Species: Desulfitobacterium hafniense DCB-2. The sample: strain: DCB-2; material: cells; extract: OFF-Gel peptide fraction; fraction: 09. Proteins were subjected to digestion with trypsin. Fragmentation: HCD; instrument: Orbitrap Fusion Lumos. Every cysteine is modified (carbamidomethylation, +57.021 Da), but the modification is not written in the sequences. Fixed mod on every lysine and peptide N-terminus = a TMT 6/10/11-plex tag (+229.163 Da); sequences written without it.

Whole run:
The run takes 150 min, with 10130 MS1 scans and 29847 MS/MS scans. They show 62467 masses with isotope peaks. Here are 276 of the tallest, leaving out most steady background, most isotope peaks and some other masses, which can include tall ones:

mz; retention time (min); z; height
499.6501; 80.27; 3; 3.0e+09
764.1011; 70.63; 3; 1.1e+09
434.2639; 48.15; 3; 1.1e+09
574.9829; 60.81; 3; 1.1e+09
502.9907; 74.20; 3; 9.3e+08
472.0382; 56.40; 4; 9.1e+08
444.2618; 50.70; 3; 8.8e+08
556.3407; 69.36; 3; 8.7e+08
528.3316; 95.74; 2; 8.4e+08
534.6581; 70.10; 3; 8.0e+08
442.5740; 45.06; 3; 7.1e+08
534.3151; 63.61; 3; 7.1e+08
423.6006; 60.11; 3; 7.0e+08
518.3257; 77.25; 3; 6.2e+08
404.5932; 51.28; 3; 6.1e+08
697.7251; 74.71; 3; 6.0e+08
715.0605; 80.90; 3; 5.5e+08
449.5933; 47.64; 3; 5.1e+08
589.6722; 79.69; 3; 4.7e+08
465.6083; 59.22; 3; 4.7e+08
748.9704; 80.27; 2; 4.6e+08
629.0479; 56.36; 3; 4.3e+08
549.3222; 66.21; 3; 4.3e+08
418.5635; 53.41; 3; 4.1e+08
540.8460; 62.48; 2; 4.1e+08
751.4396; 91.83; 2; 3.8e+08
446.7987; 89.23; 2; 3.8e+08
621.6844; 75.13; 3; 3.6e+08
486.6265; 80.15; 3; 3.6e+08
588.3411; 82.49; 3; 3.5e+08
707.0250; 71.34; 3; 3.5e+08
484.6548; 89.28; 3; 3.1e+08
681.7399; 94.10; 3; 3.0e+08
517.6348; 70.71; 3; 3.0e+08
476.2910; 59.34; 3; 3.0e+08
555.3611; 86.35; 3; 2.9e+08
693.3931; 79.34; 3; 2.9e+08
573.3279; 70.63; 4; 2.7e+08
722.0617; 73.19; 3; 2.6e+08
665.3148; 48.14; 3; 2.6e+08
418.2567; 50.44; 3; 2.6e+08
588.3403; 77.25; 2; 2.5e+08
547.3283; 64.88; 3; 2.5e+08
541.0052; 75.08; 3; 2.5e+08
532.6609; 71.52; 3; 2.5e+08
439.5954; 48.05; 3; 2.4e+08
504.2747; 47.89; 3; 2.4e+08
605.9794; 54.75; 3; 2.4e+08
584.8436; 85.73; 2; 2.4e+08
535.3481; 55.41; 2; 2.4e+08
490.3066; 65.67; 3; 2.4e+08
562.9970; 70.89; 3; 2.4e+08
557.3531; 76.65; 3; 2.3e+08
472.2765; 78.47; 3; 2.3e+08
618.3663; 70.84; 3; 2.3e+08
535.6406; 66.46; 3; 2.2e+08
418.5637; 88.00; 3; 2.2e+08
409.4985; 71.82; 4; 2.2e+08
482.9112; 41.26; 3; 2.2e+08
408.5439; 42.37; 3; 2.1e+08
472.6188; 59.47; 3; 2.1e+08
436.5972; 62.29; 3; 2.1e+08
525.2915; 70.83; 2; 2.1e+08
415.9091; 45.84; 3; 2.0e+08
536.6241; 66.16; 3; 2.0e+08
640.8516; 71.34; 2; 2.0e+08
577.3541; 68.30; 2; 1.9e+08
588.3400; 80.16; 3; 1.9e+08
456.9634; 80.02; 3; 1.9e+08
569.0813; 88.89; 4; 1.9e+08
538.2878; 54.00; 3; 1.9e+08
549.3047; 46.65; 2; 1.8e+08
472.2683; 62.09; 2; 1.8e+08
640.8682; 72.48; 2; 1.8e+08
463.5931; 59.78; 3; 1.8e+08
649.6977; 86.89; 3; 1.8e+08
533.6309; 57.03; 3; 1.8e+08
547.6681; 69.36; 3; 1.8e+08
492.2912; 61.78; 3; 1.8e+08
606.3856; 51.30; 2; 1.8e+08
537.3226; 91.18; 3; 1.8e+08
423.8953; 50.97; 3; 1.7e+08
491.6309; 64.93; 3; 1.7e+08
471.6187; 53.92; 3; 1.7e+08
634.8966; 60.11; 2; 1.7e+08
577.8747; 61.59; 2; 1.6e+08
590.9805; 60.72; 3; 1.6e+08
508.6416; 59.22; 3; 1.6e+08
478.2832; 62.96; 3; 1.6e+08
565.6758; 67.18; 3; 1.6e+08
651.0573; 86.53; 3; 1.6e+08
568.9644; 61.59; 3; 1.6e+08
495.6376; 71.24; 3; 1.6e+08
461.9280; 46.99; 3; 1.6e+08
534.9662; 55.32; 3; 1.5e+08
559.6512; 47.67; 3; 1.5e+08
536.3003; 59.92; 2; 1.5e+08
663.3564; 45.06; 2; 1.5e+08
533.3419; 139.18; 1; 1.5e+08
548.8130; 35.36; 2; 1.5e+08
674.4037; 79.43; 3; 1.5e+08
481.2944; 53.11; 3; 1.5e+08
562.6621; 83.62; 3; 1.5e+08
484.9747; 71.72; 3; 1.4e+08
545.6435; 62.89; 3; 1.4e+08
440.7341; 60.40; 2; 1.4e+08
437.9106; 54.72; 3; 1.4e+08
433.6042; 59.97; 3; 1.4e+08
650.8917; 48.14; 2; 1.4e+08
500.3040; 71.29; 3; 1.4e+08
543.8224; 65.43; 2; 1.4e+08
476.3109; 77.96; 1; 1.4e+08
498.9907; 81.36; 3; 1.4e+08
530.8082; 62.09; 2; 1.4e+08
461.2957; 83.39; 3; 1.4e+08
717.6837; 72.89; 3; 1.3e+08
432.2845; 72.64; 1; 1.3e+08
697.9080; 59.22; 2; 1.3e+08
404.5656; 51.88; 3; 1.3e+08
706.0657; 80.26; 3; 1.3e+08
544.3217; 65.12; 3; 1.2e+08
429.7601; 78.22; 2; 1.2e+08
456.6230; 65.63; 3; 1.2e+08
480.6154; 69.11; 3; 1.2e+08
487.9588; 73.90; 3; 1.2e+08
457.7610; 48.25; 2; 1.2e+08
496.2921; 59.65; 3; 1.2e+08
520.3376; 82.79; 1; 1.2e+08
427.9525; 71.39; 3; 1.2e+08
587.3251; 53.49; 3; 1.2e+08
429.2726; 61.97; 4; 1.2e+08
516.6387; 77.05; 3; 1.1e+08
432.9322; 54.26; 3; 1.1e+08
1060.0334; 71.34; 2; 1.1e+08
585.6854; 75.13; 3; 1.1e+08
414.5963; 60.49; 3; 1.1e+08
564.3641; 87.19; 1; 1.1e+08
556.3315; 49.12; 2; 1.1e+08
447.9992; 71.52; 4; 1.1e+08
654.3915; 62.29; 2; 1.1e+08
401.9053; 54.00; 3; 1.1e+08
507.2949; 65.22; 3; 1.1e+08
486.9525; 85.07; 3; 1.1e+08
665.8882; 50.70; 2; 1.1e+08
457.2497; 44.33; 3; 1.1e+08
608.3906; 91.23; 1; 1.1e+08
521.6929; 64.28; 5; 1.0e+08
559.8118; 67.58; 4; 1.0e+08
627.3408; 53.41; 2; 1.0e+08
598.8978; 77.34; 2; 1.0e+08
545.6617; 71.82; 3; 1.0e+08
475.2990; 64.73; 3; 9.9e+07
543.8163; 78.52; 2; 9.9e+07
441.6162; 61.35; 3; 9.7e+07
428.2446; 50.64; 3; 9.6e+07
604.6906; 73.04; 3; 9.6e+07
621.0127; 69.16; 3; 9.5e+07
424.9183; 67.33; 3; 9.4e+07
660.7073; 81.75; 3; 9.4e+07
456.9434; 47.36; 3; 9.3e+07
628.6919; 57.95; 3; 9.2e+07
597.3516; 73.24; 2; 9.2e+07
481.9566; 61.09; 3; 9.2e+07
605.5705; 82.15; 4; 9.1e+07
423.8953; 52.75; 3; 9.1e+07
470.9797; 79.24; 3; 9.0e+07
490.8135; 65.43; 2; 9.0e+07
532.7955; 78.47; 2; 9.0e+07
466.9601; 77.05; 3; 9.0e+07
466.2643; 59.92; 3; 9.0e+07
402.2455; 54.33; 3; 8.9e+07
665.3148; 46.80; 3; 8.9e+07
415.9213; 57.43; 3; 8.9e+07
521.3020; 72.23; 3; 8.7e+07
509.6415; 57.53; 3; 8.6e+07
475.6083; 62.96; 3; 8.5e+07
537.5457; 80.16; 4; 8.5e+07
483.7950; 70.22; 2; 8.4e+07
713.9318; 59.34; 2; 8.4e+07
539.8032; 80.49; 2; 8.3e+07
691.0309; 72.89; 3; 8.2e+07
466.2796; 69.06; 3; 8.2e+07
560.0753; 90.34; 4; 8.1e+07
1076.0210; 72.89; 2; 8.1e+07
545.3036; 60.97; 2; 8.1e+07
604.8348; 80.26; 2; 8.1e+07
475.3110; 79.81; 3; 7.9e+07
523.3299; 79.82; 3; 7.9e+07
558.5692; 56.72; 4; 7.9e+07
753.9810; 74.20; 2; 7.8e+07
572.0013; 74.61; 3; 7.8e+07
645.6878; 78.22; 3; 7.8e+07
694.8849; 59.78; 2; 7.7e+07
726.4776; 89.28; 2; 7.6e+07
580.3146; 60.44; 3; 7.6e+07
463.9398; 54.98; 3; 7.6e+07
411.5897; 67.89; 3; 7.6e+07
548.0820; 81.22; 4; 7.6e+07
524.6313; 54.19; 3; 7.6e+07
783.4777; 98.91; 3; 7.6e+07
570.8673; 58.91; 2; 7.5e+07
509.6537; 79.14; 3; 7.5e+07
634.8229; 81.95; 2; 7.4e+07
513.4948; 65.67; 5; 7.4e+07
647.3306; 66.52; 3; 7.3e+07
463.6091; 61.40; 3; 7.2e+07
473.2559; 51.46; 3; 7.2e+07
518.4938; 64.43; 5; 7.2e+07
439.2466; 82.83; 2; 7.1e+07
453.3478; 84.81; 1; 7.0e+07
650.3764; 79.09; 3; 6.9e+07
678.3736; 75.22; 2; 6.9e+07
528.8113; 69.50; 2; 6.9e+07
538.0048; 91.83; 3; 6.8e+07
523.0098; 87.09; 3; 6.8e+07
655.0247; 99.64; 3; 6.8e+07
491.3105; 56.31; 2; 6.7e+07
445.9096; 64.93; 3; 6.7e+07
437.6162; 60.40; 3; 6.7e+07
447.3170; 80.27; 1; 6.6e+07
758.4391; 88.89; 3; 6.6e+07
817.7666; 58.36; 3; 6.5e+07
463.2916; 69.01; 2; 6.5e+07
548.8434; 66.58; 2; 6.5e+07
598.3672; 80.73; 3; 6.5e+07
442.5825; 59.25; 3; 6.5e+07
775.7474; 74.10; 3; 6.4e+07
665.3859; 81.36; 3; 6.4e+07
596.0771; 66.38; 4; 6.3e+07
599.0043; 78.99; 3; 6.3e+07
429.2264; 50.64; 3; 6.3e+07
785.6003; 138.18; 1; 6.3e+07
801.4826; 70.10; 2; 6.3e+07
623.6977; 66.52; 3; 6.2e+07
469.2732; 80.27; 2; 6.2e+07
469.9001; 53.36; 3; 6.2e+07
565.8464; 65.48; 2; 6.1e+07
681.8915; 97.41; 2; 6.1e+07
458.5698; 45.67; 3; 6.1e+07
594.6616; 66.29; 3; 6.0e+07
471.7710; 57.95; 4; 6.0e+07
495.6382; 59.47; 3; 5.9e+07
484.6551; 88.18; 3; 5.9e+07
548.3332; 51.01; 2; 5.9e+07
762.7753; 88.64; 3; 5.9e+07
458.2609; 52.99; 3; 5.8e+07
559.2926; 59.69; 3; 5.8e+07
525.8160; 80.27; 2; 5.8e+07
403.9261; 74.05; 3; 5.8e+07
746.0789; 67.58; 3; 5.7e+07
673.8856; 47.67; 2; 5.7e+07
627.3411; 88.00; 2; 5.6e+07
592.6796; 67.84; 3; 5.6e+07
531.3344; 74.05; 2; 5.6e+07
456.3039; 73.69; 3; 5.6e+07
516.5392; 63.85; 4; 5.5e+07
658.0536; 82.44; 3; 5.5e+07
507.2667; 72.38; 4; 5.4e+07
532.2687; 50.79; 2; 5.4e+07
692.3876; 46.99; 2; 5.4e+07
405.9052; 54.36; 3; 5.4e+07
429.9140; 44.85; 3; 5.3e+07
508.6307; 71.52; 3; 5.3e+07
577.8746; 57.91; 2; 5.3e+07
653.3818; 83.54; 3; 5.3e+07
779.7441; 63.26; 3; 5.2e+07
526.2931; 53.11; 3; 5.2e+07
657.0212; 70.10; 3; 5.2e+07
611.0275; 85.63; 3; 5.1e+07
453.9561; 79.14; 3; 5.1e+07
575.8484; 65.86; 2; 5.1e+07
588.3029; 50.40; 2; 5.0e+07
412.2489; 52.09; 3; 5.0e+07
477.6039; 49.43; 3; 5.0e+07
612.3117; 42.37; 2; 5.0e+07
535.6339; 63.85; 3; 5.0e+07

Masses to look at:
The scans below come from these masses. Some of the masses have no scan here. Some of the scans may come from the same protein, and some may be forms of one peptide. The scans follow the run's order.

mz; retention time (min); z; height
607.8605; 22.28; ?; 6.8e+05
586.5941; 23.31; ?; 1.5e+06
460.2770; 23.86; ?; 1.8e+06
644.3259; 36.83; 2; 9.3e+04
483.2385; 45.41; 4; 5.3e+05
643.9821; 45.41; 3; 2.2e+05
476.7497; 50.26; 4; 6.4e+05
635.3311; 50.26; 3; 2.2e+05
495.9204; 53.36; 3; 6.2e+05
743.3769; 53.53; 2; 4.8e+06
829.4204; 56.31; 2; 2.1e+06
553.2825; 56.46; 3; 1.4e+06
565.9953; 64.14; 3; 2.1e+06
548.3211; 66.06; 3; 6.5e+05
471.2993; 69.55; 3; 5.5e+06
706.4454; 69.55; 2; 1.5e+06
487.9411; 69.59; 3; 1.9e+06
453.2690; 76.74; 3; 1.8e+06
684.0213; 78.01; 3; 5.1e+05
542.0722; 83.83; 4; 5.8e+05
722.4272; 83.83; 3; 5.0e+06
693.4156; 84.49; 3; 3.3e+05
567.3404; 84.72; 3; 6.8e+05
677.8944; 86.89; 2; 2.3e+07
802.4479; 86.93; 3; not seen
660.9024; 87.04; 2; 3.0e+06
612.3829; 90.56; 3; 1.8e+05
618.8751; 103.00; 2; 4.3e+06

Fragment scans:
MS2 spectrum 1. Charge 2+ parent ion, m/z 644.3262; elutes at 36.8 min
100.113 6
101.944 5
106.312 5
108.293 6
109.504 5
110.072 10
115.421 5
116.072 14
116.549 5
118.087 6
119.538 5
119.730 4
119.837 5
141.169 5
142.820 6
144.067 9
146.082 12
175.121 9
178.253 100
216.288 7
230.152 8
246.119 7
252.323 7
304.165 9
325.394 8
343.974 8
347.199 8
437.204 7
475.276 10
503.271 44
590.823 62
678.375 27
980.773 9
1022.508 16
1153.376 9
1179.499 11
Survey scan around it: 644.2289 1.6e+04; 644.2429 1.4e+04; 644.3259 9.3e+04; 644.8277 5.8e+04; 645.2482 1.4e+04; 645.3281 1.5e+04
Peptide matches: unassigned

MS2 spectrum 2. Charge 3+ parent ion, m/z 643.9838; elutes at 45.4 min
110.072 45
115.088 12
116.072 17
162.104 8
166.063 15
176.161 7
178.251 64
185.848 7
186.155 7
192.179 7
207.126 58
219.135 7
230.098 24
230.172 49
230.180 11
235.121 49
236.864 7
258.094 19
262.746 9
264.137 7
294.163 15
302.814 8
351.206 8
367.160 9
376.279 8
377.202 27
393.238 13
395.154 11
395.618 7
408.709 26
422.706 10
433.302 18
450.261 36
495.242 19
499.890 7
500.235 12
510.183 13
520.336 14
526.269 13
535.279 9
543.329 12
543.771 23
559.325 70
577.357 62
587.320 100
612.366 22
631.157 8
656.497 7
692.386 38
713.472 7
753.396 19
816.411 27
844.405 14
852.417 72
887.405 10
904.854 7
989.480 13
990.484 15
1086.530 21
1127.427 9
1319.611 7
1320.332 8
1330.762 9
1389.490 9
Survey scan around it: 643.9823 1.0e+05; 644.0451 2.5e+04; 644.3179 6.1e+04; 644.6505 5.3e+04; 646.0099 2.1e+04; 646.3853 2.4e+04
Peptide matches:
- YGHPCPHCDGSGK (confidence 0.99)
Peak assignments:
- b3, 587.320
- y6, 852.417
- a3, 559.325
- y4, 577.357
- int. HP-CO, 207.126
- int. HP, 235.121
- cleaved tag, 230.172
- imm(H), 110.072
- y5, 692.386
- b2, 450.261
- a5, 816.411
- int. PC-CO, 230.098
- y8 2+, 543.771
- y8, 1086.530
- int. PC, 258.094
- y7 2+, 495.242
- y2, 433.302
- b3 2+, 294.163
- y7 isotope, 990.484
- b5, 844.405
- y3, 520.336
- y7, 989.480
- int. PHCD, 510.183
- b1, 393.238
- int. HPC, 395.154
- b5 2+, 422.706
- y1, 376.279

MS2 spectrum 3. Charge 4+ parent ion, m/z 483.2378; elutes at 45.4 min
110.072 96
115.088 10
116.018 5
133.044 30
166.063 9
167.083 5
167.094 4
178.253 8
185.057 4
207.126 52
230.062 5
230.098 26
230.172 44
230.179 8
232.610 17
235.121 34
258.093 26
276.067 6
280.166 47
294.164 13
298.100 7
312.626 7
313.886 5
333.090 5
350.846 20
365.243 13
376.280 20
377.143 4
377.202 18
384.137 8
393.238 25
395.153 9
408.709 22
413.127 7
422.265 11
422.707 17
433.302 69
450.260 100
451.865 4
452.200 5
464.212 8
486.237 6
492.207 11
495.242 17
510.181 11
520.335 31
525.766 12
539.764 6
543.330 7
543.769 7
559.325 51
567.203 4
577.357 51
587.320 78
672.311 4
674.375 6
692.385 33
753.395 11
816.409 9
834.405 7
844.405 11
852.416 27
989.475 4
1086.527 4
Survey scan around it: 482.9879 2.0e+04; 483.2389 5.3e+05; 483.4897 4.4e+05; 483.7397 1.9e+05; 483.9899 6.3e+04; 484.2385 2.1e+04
Same neutral mass as scan 2, in a different charge state and at about the same time. The peaks in common include that scan's y3, y4, y5, y6, y7, y7 2+, y8 and y8 2+.
Peptide matches:
- YGHPCPHCDGSGK (confidence 0.99)
Peak assignments:
- b2, 450.260
- imm(H), 110.072
- b3, 587.320
- y2, 433.302
- int. HP-CO, 207.126
- y4, 577.357
- a3, 559.325
- cleaved tag, 230.172
- int. HP, 235.121
- y5, 692.385
- y3, 520.335
- imm(C(cam)), 133.044
- y6, 852.416
- int. PC-CO, 230.098
- int. PC, 258.093
- b1, 393.238
- y1, 376.280
- y7 2+, 495.242
- b5 2+, 422.707
- a1, 365.243
- b3 2+, 294.164
- b5, 844.405
- int. HPCP, 492.207
- int. PHCD, 510.181
- a2, 422.265
- a5, 816.409
- int. HPC, 395.153
- y8 2+, 543.769
- y6-H2O, 834.405
- int. HC, 298.100
- int. HCD, 413.127
- int. CD, 276.067
- b7 2+, 539.764
- y5-H2O, 674.375
- y7-H2O 2+, 486.237
- b9 3+ isotope, 452.200
- int. CDG, 333.090
- int. PHCDG, 567.203
- b9 3+, 451.865
- y8, 1086.527
- y10 2+, 672.311
- y7, 989.475

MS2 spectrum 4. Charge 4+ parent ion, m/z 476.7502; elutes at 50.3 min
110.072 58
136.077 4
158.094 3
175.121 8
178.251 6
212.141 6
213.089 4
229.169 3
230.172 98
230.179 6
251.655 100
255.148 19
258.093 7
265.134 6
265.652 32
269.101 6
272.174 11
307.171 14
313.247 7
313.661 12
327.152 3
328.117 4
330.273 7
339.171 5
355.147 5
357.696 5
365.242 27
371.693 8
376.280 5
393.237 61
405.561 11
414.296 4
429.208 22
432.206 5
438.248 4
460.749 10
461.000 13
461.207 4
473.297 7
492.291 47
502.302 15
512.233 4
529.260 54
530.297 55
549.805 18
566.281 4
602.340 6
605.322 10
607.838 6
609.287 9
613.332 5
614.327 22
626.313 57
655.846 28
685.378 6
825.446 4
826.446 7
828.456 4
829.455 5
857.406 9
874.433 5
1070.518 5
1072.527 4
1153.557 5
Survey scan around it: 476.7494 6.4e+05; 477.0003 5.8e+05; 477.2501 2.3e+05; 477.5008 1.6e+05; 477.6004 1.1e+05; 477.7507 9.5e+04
Peptide matches:
- YHM(+15.99)EDKPPCPR (confidence 0.99)
Peak assignments:
- cleaved tag, 230.172
- b1, 393.237
- imm(H), 110.072
- y5, 626.313
- b2, 530.297
- y4, 529.260
- y6 2+, 492.291
- b2 2+, 265.652
- a1, 365.242
- y8 2+, 614.327
- y2-NH3, 255.148
- y7 2+, 549.805
- a2, 502.302
- p-CH4SO 4+ isotope, 461.000
- y5 2+, 313.661
- y2, 272.174
- y8-H2O 2+, 605.322
- p-CH4SO 4+, 460.749
- y5-NH3, 609.287
- b5-CH4SO, 857.406
- y1, 175.121
- int. DK, 473.297
- int. PC, 258.093
- y4 2+, 265.134
- int. EDK, 602.340
- b3 2+, 339.171
- y3, 432.206
- b3-CH4SO, 613.332
- int. PPC, 355.147
- imm(Y), 136.077
- b5 2+, 461.207
- y4-NH3, 512.233
- y1-NH3, 158.094

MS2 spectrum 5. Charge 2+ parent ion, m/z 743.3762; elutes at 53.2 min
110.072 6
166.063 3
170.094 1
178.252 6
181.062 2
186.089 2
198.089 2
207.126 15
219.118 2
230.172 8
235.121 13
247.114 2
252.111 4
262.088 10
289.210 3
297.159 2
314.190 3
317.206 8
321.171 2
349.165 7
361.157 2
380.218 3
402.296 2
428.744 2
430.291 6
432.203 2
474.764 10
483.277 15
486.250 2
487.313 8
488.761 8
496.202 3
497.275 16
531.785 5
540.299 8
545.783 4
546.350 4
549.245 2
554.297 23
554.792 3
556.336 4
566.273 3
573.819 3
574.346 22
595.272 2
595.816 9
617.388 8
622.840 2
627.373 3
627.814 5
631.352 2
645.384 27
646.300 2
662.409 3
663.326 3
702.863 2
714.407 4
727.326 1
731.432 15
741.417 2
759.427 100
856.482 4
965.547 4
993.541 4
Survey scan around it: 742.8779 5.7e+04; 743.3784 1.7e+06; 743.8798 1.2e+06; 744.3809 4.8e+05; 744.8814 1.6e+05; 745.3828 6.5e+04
Peptide matches:
- SLGSANPHNM(+15.99)VN (confidence 0.99)
Peak assignments:
- b6, 759.427
- b5, 645.384
- b9 2+, 554.297
- b4, 574.346
- b8 2+, 497.275
- a6, 731.432
- int. PH-CO, 207.126
- int. PH, 235.121
- int. NM(+15.99), 262.088
- cleaved tag, 230.172
- b3, 487.313
- a5, 617.388
- b8-NH3 2+, 488.761
- b1, 317.206
- int. NPH, 349.165
- b2, 430.291
- imm(H), 110.072
- b10 2+, 627.814
- b7, 856.482
- b9-NH3 2+, 545.783
- a4, 546.350
- b8, 993.541
- int. HN, 252.111
- a8, 965.547
- b4-H2O, 556.336
- y5-CH4SO, 566.273
- y6-CH4SO, 663.326
- b5-H2O, 627.373
- int. PHNM(+15.99), 496.202
- a1, 289.210
- b6-H2O, 741.417
- int. M(+15.99)V-CO, 219.118
- y3-H2O, 361.157
- a2, 402.296
- int. AN, 186.089
- int. PHNM(+15.99)V, 595.272
- int. M(+15.99)V, 247.114
- y6, 727.326

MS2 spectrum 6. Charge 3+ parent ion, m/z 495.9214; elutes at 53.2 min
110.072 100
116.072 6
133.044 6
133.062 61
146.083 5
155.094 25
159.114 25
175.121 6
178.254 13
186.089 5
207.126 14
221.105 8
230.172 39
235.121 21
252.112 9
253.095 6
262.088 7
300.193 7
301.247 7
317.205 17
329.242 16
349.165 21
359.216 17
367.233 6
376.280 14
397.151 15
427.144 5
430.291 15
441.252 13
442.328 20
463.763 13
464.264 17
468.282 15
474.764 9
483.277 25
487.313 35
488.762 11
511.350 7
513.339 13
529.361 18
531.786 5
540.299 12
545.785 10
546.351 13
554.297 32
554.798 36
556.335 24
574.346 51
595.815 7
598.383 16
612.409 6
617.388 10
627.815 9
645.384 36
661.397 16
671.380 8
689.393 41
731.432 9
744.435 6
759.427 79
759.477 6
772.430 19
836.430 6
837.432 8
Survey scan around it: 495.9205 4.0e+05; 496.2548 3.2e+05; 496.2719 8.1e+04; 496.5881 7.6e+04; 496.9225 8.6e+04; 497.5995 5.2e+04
The same neutral mass as scan 5, in a different charge state and at about the same time. Shared peaks include scan 5's b1, b2, b3, b4, b5, b6, b9 2+ and b10 2+.
Peptide matches:
- SLGSANPHNM(+15.99)VN (confidence 0.98)
Peak assignments:
- imm(H), 110.072
- b6, 759.427
- y1, 133.062
- b4, 574.346
- cleaved tag, 230.172
- b5, 645.384
- b9 2+ isotope, 554.798
- b3, 487.313
- b9 2+, 554.297
- b4-H2O, 556.335
- int. NPH, 349.165
- int. PH, 235.121
- b1, 317.205
- b2, 430.291
- int. PH-CO, 207.126
- a4, 546.351
- b8-NH3 2+, 488.762
- b9-NH3 2+, 545.785
- a5, 617.388
- a6, 731.432
- int. HN, 252.112
- b10 2+, 627.815
- int. NM(+15.99), 262.088
- int. AN, 186.089

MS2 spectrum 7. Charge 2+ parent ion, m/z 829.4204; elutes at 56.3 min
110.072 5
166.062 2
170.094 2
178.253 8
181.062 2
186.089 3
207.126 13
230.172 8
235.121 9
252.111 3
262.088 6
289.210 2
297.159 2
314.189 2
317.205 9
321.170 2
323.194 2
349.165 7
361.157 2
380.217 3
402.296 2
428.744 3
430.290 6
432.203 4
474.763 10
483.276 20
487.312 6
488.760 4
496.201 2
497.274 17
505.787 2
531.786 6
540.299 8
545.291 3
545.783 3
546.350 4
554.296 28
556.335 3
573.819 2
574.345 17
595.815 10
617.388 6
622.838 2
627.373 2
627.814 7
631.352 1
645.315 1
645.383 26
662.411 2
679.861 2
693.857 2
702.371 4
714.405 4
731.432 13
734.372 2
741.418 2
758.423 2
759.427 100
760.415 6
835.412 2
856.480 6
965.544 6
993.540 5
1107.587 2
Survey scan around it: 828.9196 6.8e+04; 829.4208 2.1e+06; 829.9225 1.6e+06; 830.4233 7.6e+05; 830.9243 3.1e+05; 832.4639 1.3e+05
Compared with scan 6, this peptide measures about 172.08 Da heavier. Shared peaks include scan 6's b1, b2, b3, b4, b5, b6, b9 2+ and b10 2+.
Peptide matches:
- SLGSANPHNM(+15.99)VNAT (confidence 0.99)
Peak assignments:
- b6, 759.427
- b9 2+, 554.296
- b5, 645.383
- b4, 574.345
- b8 2+, 497.274
- a6, 731.432
- int. PH-CO, 207.126
- int. PH, 235.121
- b1, 317.205
- cleaved tag, 230.172
- b10 2+, 627.814
- int. NPH, 349.165
- a5, 617.388
- int. NM(+15.99), 262.088
- b2, 430.290
- b3, 487.312
- b7, 856.480
- a8, 965.544
- b8, 993.540
- imm(H), 110.072
- b8-NH3 2+, 488.760
- a4, 546.350
- int. HN, 252.111
- b9-NH3 2+, 545.783
- int. AN, 186.089
- b4-H2O, 556.335
- b9-H2O 2+, 545.291
- y8-CH4SO, 835.412
- int. PHNM(+15.99), 496.201
- a2, 402.296
- b5-H2O, 627.373
- b6-H2O, 741.418
- int. NM(+15.99)V, 361.157
- b9, 1107.587
- b12 2+, 734.372
- a1, 289.210

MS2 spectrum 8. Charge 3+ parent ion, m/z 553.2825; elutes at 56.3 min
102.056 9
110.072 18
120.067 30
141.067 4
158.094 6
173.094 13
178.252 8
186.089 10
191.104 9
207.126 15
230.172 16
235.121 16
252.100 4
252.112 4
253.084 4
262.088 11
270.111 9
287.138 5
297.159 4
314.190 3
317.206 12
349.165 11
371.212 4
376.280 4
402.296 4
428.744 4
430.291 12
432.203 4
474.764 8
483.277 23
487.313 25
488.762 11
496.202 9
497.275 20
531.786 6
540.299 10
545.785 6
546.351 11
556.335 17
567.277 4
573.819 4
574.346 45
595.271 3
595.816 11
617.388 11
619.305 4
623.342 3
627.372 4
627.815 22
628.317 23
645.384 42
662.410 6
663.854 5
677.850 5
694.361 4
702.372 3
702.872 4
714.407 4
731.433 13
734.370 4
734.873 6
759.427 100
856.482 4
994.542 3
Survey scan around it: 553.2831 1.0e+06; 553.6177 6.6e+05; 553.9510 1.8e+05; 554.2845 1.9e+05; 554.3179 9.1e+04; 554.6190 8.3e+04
Same neutral mass as scan 7, at another charge and at about the same time. Recurring here: scan 7's b3, b4, b5, b6, b7, b8 2+, b10 2+ and b12 2+.
Peptide matches:
- SLGSANPHNM(+15.99)VNAT (confidence 0.98)
Peak assignments:
- b6, 759.427
- b4, 574.346
- b5, 645.384
- y1, 120.067
- b3, 487.313
- b10 2+ isotope, 628.317
- b10 2+, 627.815
- b8 2+, 497.275
- imm(H), 110.072
- b4-H2O, 556.335
- int. PH, 235.121
- cleaved tag, 230.172
- int. PH-CO, 207.126
- y2-H2O, 173.094
- a6, 731.433
- b2, 430.291
- b1, 317.206
- int. NPH, 349.165
- a4, 546.351
- b8-NH3 2+, 488.762
- a5, 617.388
- int. NM(+15.99), 262.088
- int. AN, 186.089
- y1-H2O, 102.056
- y2, 191.104
- int. PHNM(+15.99), 496.202
- int. AN-CO, 158.094
- b12 2+ isotope, 734.873
- b9-NH3 2+, 545.785
- y3-H2O, 287.138
- int. HN, 252.112
- b10-NH3 2+, 619.305
- b5-H2O, 627.372
- b7, 856.482
- a2, 402.296
- b12 2+, 734.370
- int. PHNM(+15.99)V, 595.271

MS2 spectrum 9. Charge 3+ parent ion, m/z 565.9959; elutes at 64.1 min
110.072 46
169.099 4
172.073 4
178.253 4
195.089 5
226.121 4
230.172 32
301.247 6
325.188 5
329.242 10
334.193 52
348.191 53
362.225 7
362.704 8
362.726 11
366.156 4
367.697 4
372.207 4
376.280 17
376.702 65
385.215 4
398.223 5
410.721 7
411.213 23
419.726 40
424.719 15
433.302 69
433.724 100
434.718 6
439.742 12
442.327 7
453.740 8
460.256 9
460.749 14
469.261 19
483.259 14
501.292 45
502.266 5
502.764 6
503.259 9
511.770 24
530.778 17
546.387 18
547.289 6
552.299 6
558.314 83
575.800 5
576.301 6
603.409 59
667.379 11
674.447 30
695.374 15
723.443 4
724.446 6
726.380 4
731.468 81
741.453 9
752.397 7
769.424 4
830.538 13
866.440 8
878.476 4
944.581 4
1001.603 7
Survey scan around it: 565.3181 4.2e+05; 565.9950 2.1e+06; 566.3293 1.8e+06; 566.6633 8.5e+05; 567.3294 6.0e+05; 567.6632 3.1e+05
Peptide matches:
- VGDGHGNVGAGLGK (confidence 0.99)
Peak assignments:
- b7 2+, 433.724
- b4, 558.314
- y6, 731.468
- y2, 433.302
- b6 2+, 376.702
- y4, 603.409
- b5 2+, 348.191
- imm(H), 110.072
- b3, 501.292
- cleaved tag, 230.172
- y5, 674.447
- b9 2+, 511.770
- y3, 546.387
- y1, 376.280
- b5, 695.374
- b7-H2O 2+, 424.719
- b8 2+, 483.259
- y7, 830.538
- a5, 667.379
- b1, 329.242
- b9-NH3 2+, 503.259
- b7, 866.440
- y9, 1001.603
- b6, 752.397
- b11 2+ isotope, 576.301
- b10 2+, 547.289
- a1, 301.247
- b9-H2O 2+, 502.764
- b11 2+, 575.800
- int. GH, 195.089
- int. GN, 172.073
- y8, 944.581
- int. GHGN, 366.156
- b6-H2O 2+, 367.697

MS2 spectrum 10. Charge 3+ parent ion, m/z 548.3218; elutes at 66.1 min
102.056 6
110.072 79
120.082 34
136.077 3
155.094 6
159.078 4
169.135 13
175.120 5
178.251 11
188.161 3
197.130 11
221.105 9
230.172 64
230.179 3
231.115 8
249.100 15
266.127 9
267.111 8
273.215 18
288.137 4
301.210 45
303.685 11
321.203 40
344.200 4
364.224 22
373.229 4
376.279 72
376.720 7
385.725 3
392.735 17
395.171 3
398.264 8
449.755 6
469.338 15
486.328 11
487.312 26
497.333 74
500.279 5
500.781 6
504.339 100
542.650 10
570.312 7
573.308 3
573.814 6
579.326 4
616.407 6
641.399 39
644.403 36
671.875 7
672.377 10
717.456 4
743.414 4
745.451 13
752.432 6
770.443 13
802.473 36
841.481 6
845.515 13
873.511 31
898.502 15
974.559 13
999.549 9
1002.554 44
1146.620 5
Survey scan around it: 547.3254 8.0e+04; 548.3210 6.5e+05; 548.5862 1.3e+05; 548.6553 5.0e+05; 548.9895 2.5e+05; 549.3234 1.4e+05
Peptide matches:
- APVFTGAEHQK (confidence 0.99)
Peak assignments:
- y2, 504.339
- imm(H), 110.072
- b3, 497.333
- y1, 376.279
- cleaved tag, 230.172
- b1, 301.210
- b8, 1002.554
- y3 2+, 321.203
- y3, 641.399
- b6, 802.473
- b4, 644.403
- imm(F), 120.082
- b7, 873.511
- y2-NH3, 487.312
- a1, 273.215
- y6, 898.502
- int. EH-H2O, 249.100
- a3, 469.338
- a7, 845.515
- a8, 974.559
- int. PV-CO, 169.135
- b5, 745.451
- y4, 770.443
- int. PV, 197.130
- y2-H2O, 486.328
- y10 2+ isotope, 672.377
- p-NH3 3+, 542.650
- y7, 999.549
- int. HQ, 266.127
- int. EH, 267.111
- b2, 398.264
- y10 2+, 671.875
- y4-H2O 2+, 376.720
- b9 2+, 570.312
- y5, 841.481
- a4, 616.407
- imm(E), 102.056
- y6 2+, 449.755
- y7 2+ isotope, 500.781
- y4-H2O, 752.432
- y8 2+, 573.814
- y8, 1146.620
- y7 2+, 500.279
- int. TG, 159.078
- int. PVF, 344.200
- a5, 717.456
- int. PVFTGA, 573.308
- y4 2+, 385.725
- int. EHQ, 395.171

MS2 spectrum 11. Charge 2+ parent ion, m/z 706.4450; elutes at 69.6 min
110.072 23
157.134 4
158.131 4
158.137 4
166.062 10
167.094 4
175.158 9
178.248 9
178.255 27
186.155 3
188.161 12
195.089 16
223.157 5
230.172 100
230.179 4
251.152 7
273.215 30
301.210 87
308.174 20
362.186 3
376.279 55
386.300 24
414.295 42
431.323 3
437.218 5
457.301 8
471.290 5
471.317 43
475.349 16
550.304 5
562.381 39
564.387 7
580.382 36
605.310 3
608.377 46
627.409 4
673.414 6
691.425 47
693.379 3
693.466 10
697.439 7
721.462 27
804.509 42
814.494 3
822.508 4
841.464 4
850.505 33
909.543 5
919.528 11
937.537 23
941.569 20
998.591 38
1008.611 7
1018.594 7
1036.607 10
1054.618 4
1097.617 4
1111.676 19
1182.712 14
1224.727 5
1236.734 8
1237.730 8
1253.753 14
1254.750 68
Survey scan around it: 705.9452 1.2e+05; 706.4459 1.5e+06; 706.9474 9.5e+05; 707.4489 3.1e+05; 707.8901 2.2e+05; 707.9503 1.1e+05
Peptide matches:
- AIGHLESVK (confidence 0.99)
Peak assignments:
- cleaved tag, 230.172
- b1, 301.210
- y1, 376.279
- y4, 691.425
- b4, 608.377
- b3, 471.317
- b2, 414.295
- y5, 804.509
- y3, 562.381
- y7, 998.591
- a4, 580.382
- b6, 850.505
- a1, 273.215
- b5, 721.462
- a2, 386.300
- imm(H), 110.072
- b7, 937.537
- int. IGH, 308.174
- y6, 941.569
- y8, 1111.676
- int. GH, 195.089
- y2, 475.349
- b7-H2O, 919.528
- b8, 1036.607
- a5, 693.466
- int. HL, 251.152
- b8-H2O, 1018.594
- a8, 1008.611
- p-H2O 2+, 697.439
- y4-H2O, 673.414
- int. GHLE, 437.218
- int. HL-CO, 223.157
- y6 2+, 471.290
- a7, 909.543
- int. GH-CO, 167.094
- a6, 822.508

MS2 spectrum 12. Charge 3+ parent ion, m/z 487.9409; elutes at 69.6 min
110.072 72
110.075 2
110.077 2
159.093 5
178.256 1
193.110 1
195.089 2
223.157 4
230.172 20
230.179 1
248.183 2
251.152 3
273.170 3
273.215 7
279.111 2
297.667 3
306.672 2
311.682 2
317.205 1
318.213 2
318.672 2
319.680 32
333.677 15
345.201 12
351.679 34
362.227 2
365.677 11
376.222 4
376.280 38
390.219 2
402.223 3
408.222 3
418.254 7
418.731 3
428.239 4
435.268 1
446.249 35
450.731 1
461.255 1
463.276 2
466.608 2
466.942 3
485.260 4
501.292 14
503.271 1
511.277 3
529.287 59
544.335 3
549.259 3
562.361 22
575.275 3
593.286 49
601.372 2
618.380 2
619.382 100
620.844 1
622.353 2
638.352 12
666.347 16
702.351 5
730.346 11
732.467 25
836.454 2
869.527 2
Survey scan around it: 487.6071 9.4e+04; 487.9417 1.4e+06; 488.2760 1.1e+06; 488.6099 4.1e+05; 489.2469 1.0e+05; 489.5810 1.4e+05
Peptide matches:
- DTM(+15.99)HLGWK (confidence 0.99)
Peak assignments:
- y3, 619.382
- imm(H), 110.072
- b3-CH4SO, 529.287
- b3, 593.286
- y1, 376.280
- b2, 446.249
- y4, 732.467
- y2, 562.361
- cleaved tag, 230.172
- b4-CH4SO, 666.347
- b1, 345.201
- b4 2+, 365.677
- b4, 730.346
- a2, 418.254
- a4, 702.351
- imm(W), 159.093
- b2-H2O, 428.239
- int. HL-CO, 223.157
- p-CH4SO 3+ isotope, 466.942
- b3-H2O, 575.275
- y2-NH3 2+, 273.170
- int. HL, 251.152
- p-CH4SO 3+, 466.608
- b6-CH4SO, 836.454
- y3-H2O, 601.372
- y5, 869.527
- a1, 317.205
- y5 2+, 435.268
- b6 2+, 450.731

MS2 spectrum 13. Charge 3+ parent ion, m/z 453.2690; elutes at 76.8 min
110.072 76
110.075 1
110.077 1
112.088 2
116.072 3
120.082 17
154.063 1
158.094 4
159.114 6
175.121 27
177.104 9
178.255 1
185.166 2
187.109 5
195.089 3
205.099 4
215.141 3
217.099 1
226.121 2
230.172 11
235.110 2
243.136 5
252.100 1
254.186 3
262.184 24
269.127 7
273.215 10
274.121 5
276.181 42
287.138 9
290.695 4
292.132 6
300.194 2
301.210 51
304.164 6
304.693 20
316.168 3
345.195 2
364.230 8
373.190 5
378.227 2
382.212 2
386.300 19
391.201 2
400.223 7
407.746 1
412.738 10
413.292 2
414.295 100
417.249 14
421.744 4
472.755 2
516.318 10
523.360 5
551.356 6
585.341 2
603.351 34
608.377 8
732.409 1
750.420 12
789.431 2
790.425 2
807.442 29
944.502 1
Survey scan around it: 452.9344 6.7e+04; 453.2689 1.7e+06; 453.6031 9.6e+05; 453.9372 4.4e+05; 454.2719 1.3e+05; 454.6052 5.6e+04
Peptide matches:
- ALHGFSVIER (confidence 0.99)
Peak assignments:
- b2, 414.295
- imm(H), 110.072
- b1, 301.210
- b3 2+, 276.181
- y5, 603.351
- y7, 807.442
- y1, 175.121
- b4 2+, 304.693
- a2, 386.300
- imm(F), 120.082
- y3, 417.249
- y6, 750.420
- cleaved tag, 230.172
- a1, 273.215
- y4, 516.318
- b6-H2O 2+, 412.738
- y2-NH3, 287.138
- int. GF-CO, 177.104
- b4, 608.377
- y3-NH3, 400.223
- b3, 551.356
- int. GFS, 292.132
- y2, 304.164
- int. SV-CO, 159.114
- int. IE, 243.136
- int. GFS-H2O, 274.121
- a3, 523.360
- int. SV, 187.109
- b6 2+, 421.744
- y1-NH3, 158.094
- int. GF, 205.099
- int. IE-CO, 215.141
- int. HG, 195.089
- y7-H2O, 789.431
- int. FS, 235.110
- int. SVI, 300.194
- b5 2+, 378.227
- imm(R-NH3), 112.088
- y5-H2O, 585.341
- y8 2+, 472.755
- int. GFSV, 391.201
- int. FS-H2O, 217.099
- y8, 944.502
- y6-H2O, 732.409

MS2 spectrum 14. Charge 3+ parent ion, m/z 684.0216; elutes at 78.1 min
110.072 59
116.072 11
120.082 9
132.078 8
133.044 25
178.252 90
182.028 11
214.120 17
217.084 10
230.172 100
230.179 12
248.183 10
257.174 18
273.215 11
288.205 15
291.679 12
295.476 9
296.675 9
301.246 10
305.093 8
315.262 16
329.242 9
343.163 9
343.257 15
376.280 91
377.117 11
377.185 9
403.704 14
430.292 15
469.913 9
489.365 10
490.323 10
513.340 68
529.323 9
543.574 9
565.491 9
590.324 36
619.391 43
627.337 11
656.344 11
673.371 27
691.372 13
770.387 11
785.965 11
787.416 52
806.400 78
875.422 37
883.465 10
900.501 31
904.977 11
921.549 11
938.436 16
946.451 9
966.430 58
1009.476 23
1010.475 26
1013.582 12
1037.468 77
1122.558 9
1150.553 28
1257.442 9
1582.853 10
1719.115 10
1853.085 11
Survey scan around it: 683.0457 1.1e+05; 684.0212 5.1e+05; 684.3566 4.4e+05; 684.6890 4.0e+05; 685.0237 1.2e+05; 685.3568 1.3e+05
Peptide matches:
- LSCTDCALLNCHK (confidence 0.99)
Peak assignments:
- cleaved tag, 230.172
- y1, 376.280
- b5, 806.400
- b7, 1037.468
- y2, 513.340
- imm(H), 110.072
- b6, 966.430
- y4, 787.416
- b3, 590.324
- y5, 900.501
- b8, 1150.553
- y3, 673.371
- a7 isotope, 1010.475
- imm(C(cam)), 133.044
- a7, 1009.476
- y2 2+, 257.174
- a1, 315.262
- a6, 938.436
- b2, 430.292
- b1, 343.257
- b4, 691.372
- y6, 1013.582
- y4-NH3, 770.387
- y3-NH3, 656.344
- int. CTD, 377.117
- int. TD, 217.084
- a8, 1122.558

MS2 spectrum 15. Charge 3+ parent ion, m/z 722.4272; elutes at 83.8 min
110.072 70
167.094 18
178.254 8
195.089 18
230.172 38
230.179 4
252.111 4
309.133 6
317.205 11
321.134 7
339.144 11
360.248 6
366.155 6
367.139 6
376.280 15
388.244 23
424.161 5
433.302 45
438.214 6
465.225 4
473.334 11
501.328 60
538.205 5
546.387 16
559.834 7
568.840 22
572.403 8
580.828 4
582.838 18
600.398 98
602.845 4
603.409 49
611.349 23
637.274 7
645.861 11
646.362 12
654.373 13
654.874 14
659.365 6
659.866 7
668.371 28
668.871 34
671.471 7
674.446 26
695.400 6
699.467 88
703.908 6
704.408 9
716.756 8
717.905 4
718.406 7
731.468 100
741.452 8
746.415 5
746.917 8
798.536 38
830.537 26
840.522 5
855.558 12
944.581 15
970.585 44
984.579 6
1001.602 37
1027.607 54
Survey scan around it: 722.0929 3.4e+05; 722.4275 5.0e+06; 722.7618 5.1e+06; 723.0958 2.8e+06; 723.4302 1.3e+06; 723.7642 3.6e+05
Relative to scan 9, the neutral mass is about 469.29 Da heavier. Shared peaks include scan 9's y2, y3, y4, y5, y6, y7, y8 and y9. Shifted by that mass, divided by the ion's charge: scan 9's b1 to 798.536 (b6 here), b3 to 970.585 (b8 here), b4 to 1027.607 (b9 here), b5 2+ to 582.838 (b10 2+ here), b6 2+ to 611.349 (b11 2+ here).
Peptide matches:
- SALVVVGDGHGNVGAGLGK (confidence 0.99)
Peak assignments:
- y6, 731.468
- b4, 600.398
- b5, 699.467
- imm(H), 110.072
- b3, 501.328
- b9, 1027.607
- y4, 603.409
- y2, 433.302
- b8, 970.585
- cleaved tag, 230.172
- b6, 798.536
- y9, 1001.602
- b12 2+ isotope, 668.871
- b12 2+, 668.371
- y7, 830.537
- y5, 674.446
- b11 2+, 611.349
- b2, 388.244
- int. GH-CO, 167.094
- int. GH, 195.089
- b10 2+, 582.838
- y3, 546.387
- y8, 944.581
- y1, 376.280
- b7, 855.558
- a3, 473.334
- b1, 317.205
- a4, 572.403
- b14 2+ isotope, 746.917
- p-NH3 3+, 716.756
- b13 2+ isotope, 718.406
- b12-H2O 2+ isotope, 659.866
- a5, 671.471
- int. GDGH, 367.139
- b12-H2O 2+, 659.365
- a2, 360.248
- int. HGN, 309.133
- y9-NH3, 984.579
- int. GHGN, 366.155
- b14 2+, 746.415
- b13 2+, 717.905
- int. GHG, 252.111

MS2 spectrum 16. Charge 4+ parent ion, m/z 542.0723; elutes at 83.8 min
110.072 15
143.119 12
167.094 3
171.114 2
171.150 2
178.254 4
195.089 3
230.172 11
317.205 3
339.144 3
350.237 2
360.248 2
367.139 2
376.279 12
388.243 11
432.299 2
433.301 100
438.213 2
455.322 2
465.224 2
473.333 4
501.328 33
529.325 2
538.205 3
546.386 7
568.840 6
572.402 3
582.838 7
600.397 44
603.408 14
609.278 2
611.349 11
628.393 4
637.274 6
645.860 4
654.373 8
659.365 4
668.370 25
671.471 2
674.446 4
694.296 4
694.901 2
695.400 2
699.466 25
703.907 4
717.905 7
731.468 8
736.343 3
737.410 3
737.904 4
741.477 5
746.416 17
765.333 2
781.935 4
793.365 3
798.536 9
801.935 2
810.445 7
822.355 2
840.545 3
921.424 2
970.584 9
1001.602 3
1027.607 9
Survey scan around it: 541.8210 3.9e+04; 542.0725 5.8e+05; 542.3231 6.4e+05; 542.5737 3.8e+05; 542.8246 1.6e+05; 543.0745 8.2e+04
Same neutral mass as scan 15, at another charge and at about the same time. Recurring here: that scan's b14 2+, y1, y2, y3, y4, y5, y6 and y9.
Peptide matches:
- SALVVVGDGHGNVGAGLGK (confidence 0.99)
Peak assignments:
- y2, 433.301
- b4, 600.397
- b3, 501.328
- b5, 699.466
- b12 2+, 668.370
- b14 2+, 746.416
- imm(H), 110.072
- y4, 603.408
- int. GL-CO, 143.119
- y1, 376.279
- b11 2+, 611.349
- cleaved tag, 230.172
- b2, 388.243
- b9, 1027.607
- b6, 798.536
- b8, 970.584
- y6, 731.468
- y3, 546.386
- b16 2+, 810.445
- b13 2+, 717.905
- b10 2+, 582.838
- a3, 473.333
- b12-H2O 2+, 659.365
- b14-NH3 2+, 737.904
- b15 2+, 781.935
- y5, 674.446
- b1, 317.205
- int. GH, 195.089
- a4, 572.402
- int. GH-CO, 167.094
- y9, 1001.602
- b14-H2O 2+, 737.410
- int. GL, 171.114
- a2, 360.248
- int. GDGH, 367.139
- a5, 671.471
- b16-NH3 2+, 801.935

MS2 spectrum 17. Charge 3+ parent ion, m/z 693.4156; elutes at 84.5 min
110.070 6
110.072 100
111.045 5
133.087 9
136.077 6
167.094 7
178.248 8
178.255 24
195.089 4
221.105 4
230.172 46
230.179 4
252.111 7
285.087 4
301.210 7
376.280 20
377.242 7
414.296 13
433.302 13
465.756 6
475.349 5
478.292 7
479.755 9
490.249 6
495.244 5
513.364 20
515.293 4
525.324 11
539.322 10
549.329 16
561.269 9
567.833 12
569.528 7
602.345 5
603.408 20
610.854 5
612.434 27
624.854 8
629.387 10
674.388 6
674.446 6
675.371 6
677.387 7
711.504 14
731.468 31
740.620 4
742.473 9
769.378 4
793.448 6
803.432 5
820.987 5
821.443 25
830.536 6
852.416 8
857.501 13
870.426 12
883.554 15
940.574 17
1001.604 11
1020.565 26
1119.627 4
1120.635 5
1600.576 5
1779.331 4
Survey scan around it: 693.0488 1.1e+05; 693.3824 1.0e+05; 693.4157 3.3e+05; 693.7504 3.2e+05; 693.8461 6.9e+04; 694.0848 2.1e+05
Relative to scan 15, this peptide measures about 87.03 Da lighter. Recurring here: that scan's y1, y2, y4, y5, y6, y7 and y9. Moved by the same mass: scan 15's b2 to 301.210 (b1 here), b3 to 414.296 (b2 here), b4 to 513.364 (b3 here), b5 to 612.434 (b4 here), b6 to 711.504 (b5 here).
Peptide matches:
- ALVVVGDGHGNVGAGLGK (confidence 0.99)
Peak assignments:
- imm(H), 110.072
- cleaved tag, 230.172
- y6, 731.468
- b4, 612.434
- y4, 603.408
- y1, 376.280
- b3, 513.364
- b8, 940.574
- b7, 883.554
- b5, 711.504
- y2, 433.302
- b2, 414.296
- b10 2+, 567.833
- y9, 1001.604
- b9 2+, 539.322
- b11 2+, 624.854
- int. GH-CO, 167.094
- int. GHG, 252.111
- b1, 301.210
- b12 2+, 674.388
- y7, 830.536
- y5, 674.446
- y13-H2O 2+, 675.371
- int. GH, 195.089

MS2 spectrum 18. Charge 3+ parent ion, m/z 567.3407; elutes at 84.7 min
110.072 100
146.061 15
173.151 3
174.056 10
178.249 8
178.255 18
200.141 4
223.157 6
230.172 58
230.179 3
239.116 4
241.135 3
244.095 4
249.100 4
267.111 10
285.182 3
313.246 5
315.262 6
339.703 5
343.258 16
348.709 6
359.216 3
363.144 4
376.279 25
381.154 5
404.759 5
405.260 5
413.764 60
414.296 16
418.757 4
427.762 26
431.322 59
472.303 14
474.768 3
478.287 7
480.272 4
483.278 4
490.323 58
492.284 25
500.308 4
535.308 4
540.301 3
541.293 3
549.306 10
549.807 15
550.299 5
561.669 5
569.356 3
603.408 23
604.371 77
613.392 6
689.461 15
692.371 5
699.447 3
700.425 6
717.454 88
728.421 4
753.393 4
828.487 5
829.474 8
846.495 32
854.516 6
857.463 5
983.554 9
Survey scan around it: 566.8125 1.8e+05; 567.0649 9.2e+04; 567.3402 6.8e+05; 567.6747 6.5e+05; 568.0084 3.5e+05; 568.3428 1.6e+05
Peptide matches:
- LAW(+3.99)LHENINK (confidence 0.90)
Peak assignments:
- imm(H), 110.072
- b4, 717.454
- b3, 604.371
- cleaved tag, 230.172
- y2, 490.323
- y5, 846.495
- b5 2+, 427.762
- y1, 376.279
- b6 2+, 492.284
- y3, 603.408
- b1, 343.258
- b2, 414.296
- a4, 689.461
- int. HE, 267.111
- b7 2+, 549.306
- b6, 983.554
- y5-NH3, 829.474
- a1, 315.262
- y4-NH3, 700.425
- b5, 854.516
- y5-H2O, 828.487
- p-NH3 3+, 561.669
- int. HEN, 381.154
- b5-H2O 2+, 418.757
- int. HEN-H2O, 363.144
- int. HE-CO, 239.116
- int. HE-H2O, 249.100
- int. EN, 244.095
- b6-H2O 2+, 483.278
- b7-H2O 2+, 540.301
- b4-H2O, 699.447

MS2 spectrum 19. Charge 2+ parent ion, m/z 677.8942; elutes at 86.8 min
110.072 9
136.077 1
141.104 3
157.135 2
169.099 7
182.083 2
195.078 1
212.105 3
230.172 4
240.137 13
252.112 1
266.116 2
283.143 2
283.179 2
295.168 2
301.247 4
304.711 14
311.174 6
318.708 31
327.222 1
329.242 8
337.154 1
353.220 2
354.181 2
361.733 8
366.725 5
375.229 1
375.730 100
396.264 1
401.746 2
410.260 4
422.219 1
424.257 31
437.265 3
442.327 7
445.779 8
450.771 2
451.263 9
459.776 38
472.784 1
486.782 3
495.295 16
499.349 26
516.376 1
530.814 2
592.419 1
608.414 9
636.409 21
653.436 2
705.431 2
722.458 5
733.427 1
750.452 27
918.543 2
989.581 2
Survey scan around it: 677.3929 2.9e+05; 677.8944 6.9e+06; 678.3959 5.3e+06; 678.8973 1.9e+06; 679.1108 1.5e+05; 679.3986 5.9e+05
Peptide matches:
- VLGHNPAAALY (confidence 0.99)
Peak assignments:
- b5 2+, 375.730
- b7 2+, 459.776
- b6 2+, 424.257
- b5, 750.452
- b3, 499.349
- b4, 636.409
- b8 2+, 495.295
- int. PAA, 240.137
- b7-NH3 2+, 451.263
- imm(H), 110.072
- a4, 608.414
- b1, 329.242
- int. PA, 169.099
- b2, 442.327
- int. PAAA, 311.174
- b5-H2O 2+, 366.725
- a5, 722.458
- cleaved tag, 230.172
- a1, 301.247
- int. NP, 212.105
- b8-NH3 2+, 486.782
- int. PA-CO, 141.104
- int. NPA, 283.143
- b9 2+, 530.814
- b8, 989.581
- b7, 918.543
- int. NPAA, 354.181
- y2, 295.168
- b7-H2O 2+, 450.771
- y1, 182.083
- int. HN, 252.112
- b5-NH3, 733.427
- int. LGHN, 422.219
- imm(Y), 136.077

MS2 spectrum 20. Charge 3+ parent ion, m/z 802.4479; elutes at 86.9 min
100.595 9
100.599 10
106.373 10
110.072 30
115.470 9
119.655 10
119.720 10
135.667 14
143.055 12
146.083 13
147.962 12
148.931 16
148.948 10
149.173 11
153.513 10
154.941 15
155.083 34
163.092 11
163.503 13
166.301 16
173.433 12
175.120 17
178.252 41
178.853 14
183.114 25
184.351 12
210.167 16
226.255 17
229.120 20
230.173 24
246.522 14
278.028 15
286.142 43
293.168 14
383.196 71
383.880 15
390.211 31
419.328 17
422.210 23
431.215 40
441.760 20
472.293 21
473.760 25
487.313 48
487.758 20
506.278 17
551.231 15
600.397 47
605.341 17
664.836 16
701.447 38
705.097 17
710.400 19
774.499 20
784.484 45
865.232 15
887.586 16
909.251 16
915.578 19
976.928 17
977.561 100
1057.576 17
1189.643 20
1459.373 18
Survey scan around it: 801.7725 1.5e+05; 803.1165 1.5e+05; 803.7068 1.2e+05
Peptide matches:
- TGVLTTLPGM(+15.99)PDPAVTHPSIR (confidence 0.90)
Peak assignments:
- y9, 977.561
- int. DPAV, 383.196
- b3, 487.313
- b4, 600.397
- b6-H2O, 784.484
- b5, 701.447
- imm(H), 110.072
- cleaved tag, 230.173
- y4, 472.293
- y11, 1189.643
- y6, 710.400
- b7, 915.578
- int. PAVTH, 506.278
- y1, 175.120
- a7, 887.586

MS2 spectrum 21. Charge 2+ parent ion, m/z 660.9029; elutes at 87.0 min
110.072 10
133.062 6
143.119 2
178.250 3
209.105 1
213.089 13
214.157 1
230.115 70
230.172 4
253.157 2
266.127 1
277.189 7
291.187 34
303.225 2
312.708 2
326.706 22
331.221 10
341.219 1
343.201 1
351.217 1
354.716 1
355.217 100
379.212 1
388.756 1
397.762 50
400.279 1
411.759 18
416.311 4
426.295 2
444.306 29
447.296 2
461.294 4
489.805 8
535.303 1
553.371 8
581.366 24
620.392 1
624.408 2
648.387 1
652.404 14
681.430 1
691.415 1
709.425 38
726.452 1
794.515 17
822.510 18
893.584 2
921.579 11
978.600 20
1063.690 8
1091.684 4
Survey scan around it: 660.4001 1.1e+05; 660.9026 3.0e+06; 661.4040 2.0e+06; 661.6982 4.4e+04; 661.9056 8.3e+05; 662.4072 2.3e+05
Peptide matches:
- TLHAGIVGLPN (confidence 0.99)
Peak assignments:
- b5 2+, 355.217
- y2, 230.115
- b5, 709.425
- b2, 444.306
- b3, 581.366
- b8, 978.600
- b6, 822.510
- b6 2+, 411.759
- a6, 794.515
- b4, 652.404
- y2-NH3, 213.089
- b7, 921.579
- b1, 331.221
- imm(H), 110.072
- b8 2+, 489.805
- a9, 1063.690
- a3, 553.371
- y1, 133.062
- a2, 416.311
- b7 2+, 461.294
- cleaved tag, 230.172
- b9, 1091.684
- a7, 893.584
- a4, 624.408
- a1, 303.225
- b2-H2O, 426.295
- y3, 343.201
- int. LHAG, 379.212
- a5, 681.430
- int. AGIV, 341.219
- int. HAG, 266.127
- b5-H2O, 691.415
- int. HA, 209.105

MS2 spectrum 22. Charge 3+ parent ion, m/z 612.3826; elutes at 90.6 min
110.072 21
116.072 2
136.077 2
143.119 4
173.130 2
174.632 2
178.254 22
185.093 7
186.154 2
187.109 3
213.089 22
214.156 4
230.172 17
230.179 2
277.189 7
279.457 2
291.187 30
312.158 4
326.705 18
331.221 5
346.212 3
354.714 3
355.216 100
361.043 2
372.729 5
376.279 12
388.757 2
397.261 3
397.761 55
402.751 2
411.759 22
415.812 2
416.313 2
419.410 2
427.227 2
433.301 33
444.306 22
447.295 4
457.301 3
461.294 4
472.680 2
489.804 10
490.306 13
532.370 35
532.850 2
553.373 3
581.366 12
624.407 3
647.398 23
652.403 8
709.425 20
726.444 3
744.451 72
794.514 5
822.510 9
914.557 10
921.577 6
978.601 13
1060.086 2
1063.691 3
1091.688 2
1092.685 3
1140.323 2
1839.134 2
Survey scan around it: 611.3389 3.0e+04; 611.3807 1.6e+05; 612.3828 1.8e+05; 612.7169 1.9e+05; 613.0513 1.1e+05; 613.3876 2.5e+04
Relative to scan 21, this peptide measures about 514.33 Da heavier. Recurring here: that scan's b5 2+, b6, b6 2+, b7, b7 2+, b8, b8 2+ and b9. Moved by the same mass: scan 21's y1 to 647.398 (y4 here), y2 to 744.451 (y5 here).
Peptide matches:
- TLHAGIVGLPN(+0.98)VGK (confidence 0.99)
Peak assignments:
- b5 2+, 355.216
- y5, 744.451
- y3, 532.370
- y2, 433.301
- b3 2+, 291.187
- y4, 647.398
- int. PN(+0.98), 213.089
- b2, 444.306
- b6 2+, 411.759
- imm(H), 110.072
- b5, 709.425
- b4 2+, 326.705
- cleaved tag, 230.172
- b8, 978.601
- b3, 581.366
- y1, 376.279
- b8 2+, 489.804
- y7, 914.557
- b6, 822.510
- b4, 652.403
- int. PN(+0.98)-CO, 185.093
- b7, 921.577
- b1, 331.221
- y5 2+, 372.729
- a6, 794.514
- b7 2+, 461.294
- int. PN(+0.98)V, 312.158
- a3, 553.373
- b9 isotope, 1092.685
- b5-H2O 2+, 346.212
- a9, 1063.691
- a4, 624.407
- b9, 1091.688
- b6-H2O 2+, 402.751
- a2, 416.313

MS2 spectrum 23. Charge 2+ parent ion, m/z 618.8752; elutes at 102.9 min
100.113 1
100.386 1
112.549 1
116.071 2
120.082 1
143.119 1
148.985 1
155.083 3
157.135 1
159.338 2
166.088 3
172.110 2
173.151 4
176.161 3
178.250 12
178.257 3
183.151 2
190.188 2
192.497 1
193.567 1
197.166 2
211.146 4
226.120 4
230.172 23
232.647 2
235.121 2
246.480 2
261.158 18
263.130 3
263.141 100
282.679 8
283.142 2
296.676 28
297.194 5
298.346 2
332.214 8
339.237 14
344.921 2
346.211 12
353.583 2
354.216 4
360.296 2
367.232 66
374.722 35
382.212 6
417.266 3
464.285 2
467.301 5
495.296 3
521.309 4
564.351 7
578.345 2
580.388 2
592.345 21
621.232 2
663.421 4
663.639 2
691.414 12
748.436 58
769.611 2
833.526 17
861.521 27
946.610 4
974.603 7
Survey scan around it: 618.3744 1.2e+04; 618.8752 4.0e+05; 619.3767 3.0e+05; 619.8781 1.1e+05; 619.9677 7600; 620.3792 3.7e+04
Peptide matches:
- HPGAVGILPF (confidence 0.99)
Peak assignments:
- y2, 263.141
- b1, 367.232
- b6, 748.436
- b6 2+, 374.722
- b7, 861.521
- cleaved tag, 230.172
- b4, 592.345
- a7, 833.526
- a1, 339.237
- b5 2+, 346.211
- b5, 691.414
- b8, 974.603
- a4, 564.351
- int. PGAVG, 382.212
- b3, 521.309
- int. LP, 211.146
- a8, 946.610
- int. PGA, 226.120
- a5, 663.421
- y1, 166.088
- int. PGAVGI, 495.296
- int. PG, 155.083
- int. LP-CO, 183.151
- b2, 464.285
- imm(F), 120.082

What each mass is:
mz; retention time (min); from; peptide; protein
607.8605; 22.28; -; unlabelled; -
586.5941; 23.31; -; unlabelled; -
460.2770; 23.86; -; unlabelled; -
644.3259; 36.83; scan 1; unlabelled; -
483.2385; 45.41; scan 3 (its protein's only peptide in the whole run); YGHPCPHCDGSGK; Ribonuclease, Rne/Rng family (B8FUS4) (rests on one peptide)
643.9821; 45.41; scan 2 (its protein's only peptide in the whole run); YGHPCPHCDGSGK; Ribonuclease, Rne/Rng family (B8FUS4) (rests on one peptide)
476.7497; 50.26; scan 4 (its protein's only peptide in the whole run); YHM(+15.99)EDKPPCPR; 2-hydroxyglutaryl-CoA dehydratase D-component (B8FZT7) (rests on one peptide)
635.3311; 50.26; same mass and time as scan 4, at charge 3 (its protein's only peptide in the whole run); YHM(+15.99)EDKPPCPR; 2-hydroxyglutaryl-CoA dehydratase D-component (B8FZT7) (rests on one peptide)
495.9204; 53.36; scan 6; SLGSANPHNM(+15.99)VN; rpsE
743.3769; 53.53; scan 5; SLGSANPHNM(+15.99)VN; rpsE
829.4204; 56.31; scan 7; SLGSANPHNM(+15.99)VNAT; rpsE
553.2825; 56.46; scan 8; SLGSANPHNM(+15.99)VNAT; rpsE
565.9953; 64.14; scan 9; VGDGHGNVGAGLGK; rpsE
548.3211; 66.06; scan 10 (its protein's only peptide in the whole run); APVFTGAEHQK; RNA polymerase, sigma-24 subunit, ECF subfamily (B8FXB0) (rests on one peptide)
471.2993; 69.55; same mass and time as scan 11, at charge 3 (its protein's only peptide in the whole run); AIGHLESVK; Metal-sensitive transcriptional repressor (B8G0Y1) (rests on one peptide)
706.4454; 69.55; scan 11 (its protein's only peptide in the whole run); AIGHLESVK; Metal-sensitive transcriptional repressor (B8G0Y1) (rests on one peptide)
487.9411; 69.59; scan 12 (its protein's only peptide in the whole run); DTM(+15.99)HLGWK; Protein DltD (B8FZF3) (rests on one peptide)
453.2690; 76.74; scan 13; ALHGFSVIER; DNA 3'-5' helicase (B8FVV2)
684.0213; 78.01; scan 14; LSCTDCALLNCHK; Metal-binding protein (B8FWS8)
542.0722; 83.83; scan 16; SALVVVGDGHGNVGAGLGK; rpsE
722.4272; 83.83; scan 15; SALVVVGDGHGNVGAGLGK; rpsE
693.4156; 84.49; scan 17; ALVVVGDGHGNVGAGLGK; rpsE
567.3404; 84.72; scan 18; LAW(+3.99)LHENINK; DNA 3'-5' helicase (B8FVV2)
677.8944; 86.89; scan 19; VLGHNPAAALY; Metal-binding protein (B8FWS8)
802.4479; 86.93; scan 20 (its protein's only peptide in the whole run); TGVLTTLPGM(+15.99)PDPAVTHPSIR; 4Fe-4S ferredoxin iron-sulfur binding domain protein (B8FUW9) (rests on one peptide)
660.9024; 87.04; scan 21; TLHAGIVGLPN; ychF
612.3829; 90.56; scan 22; TLHAGIVGLPN(+0.98)VGK; ychF
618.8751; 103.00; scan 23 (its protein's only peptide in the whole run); HPGAVGILPF; NUDIX hydrolase (B8FQ21) (rests on one peptide)

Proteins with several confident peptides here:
- Scans 5, 6, 7, 8, 9, 15, 16 and 17: 5 peptides of Small ribosomal subunit protein uS5 (rpsE, B8G1Y3). These scans cover residues 34-52 and 127-140 of its 166 residues.
- Scans 13 and 18: 2 peptides of DNA 3'-5' helicase (Dhaf_0673, B8FVV2). These scans cover residues 226-235 and 637-646 of its 695 residues.
- Scans 14 and 19: 2 peptides of Metal-binding protein (Dhaf_4575, B8FWS8). These scans cover residues 8-20 and 193-203 of its 218 residues.
- Scans 21 and 22: 2 peptides of Ribosome-binding ATPase YchF (ychF, B8G0J5). These scans cover residues 2-15 of its 366 residues.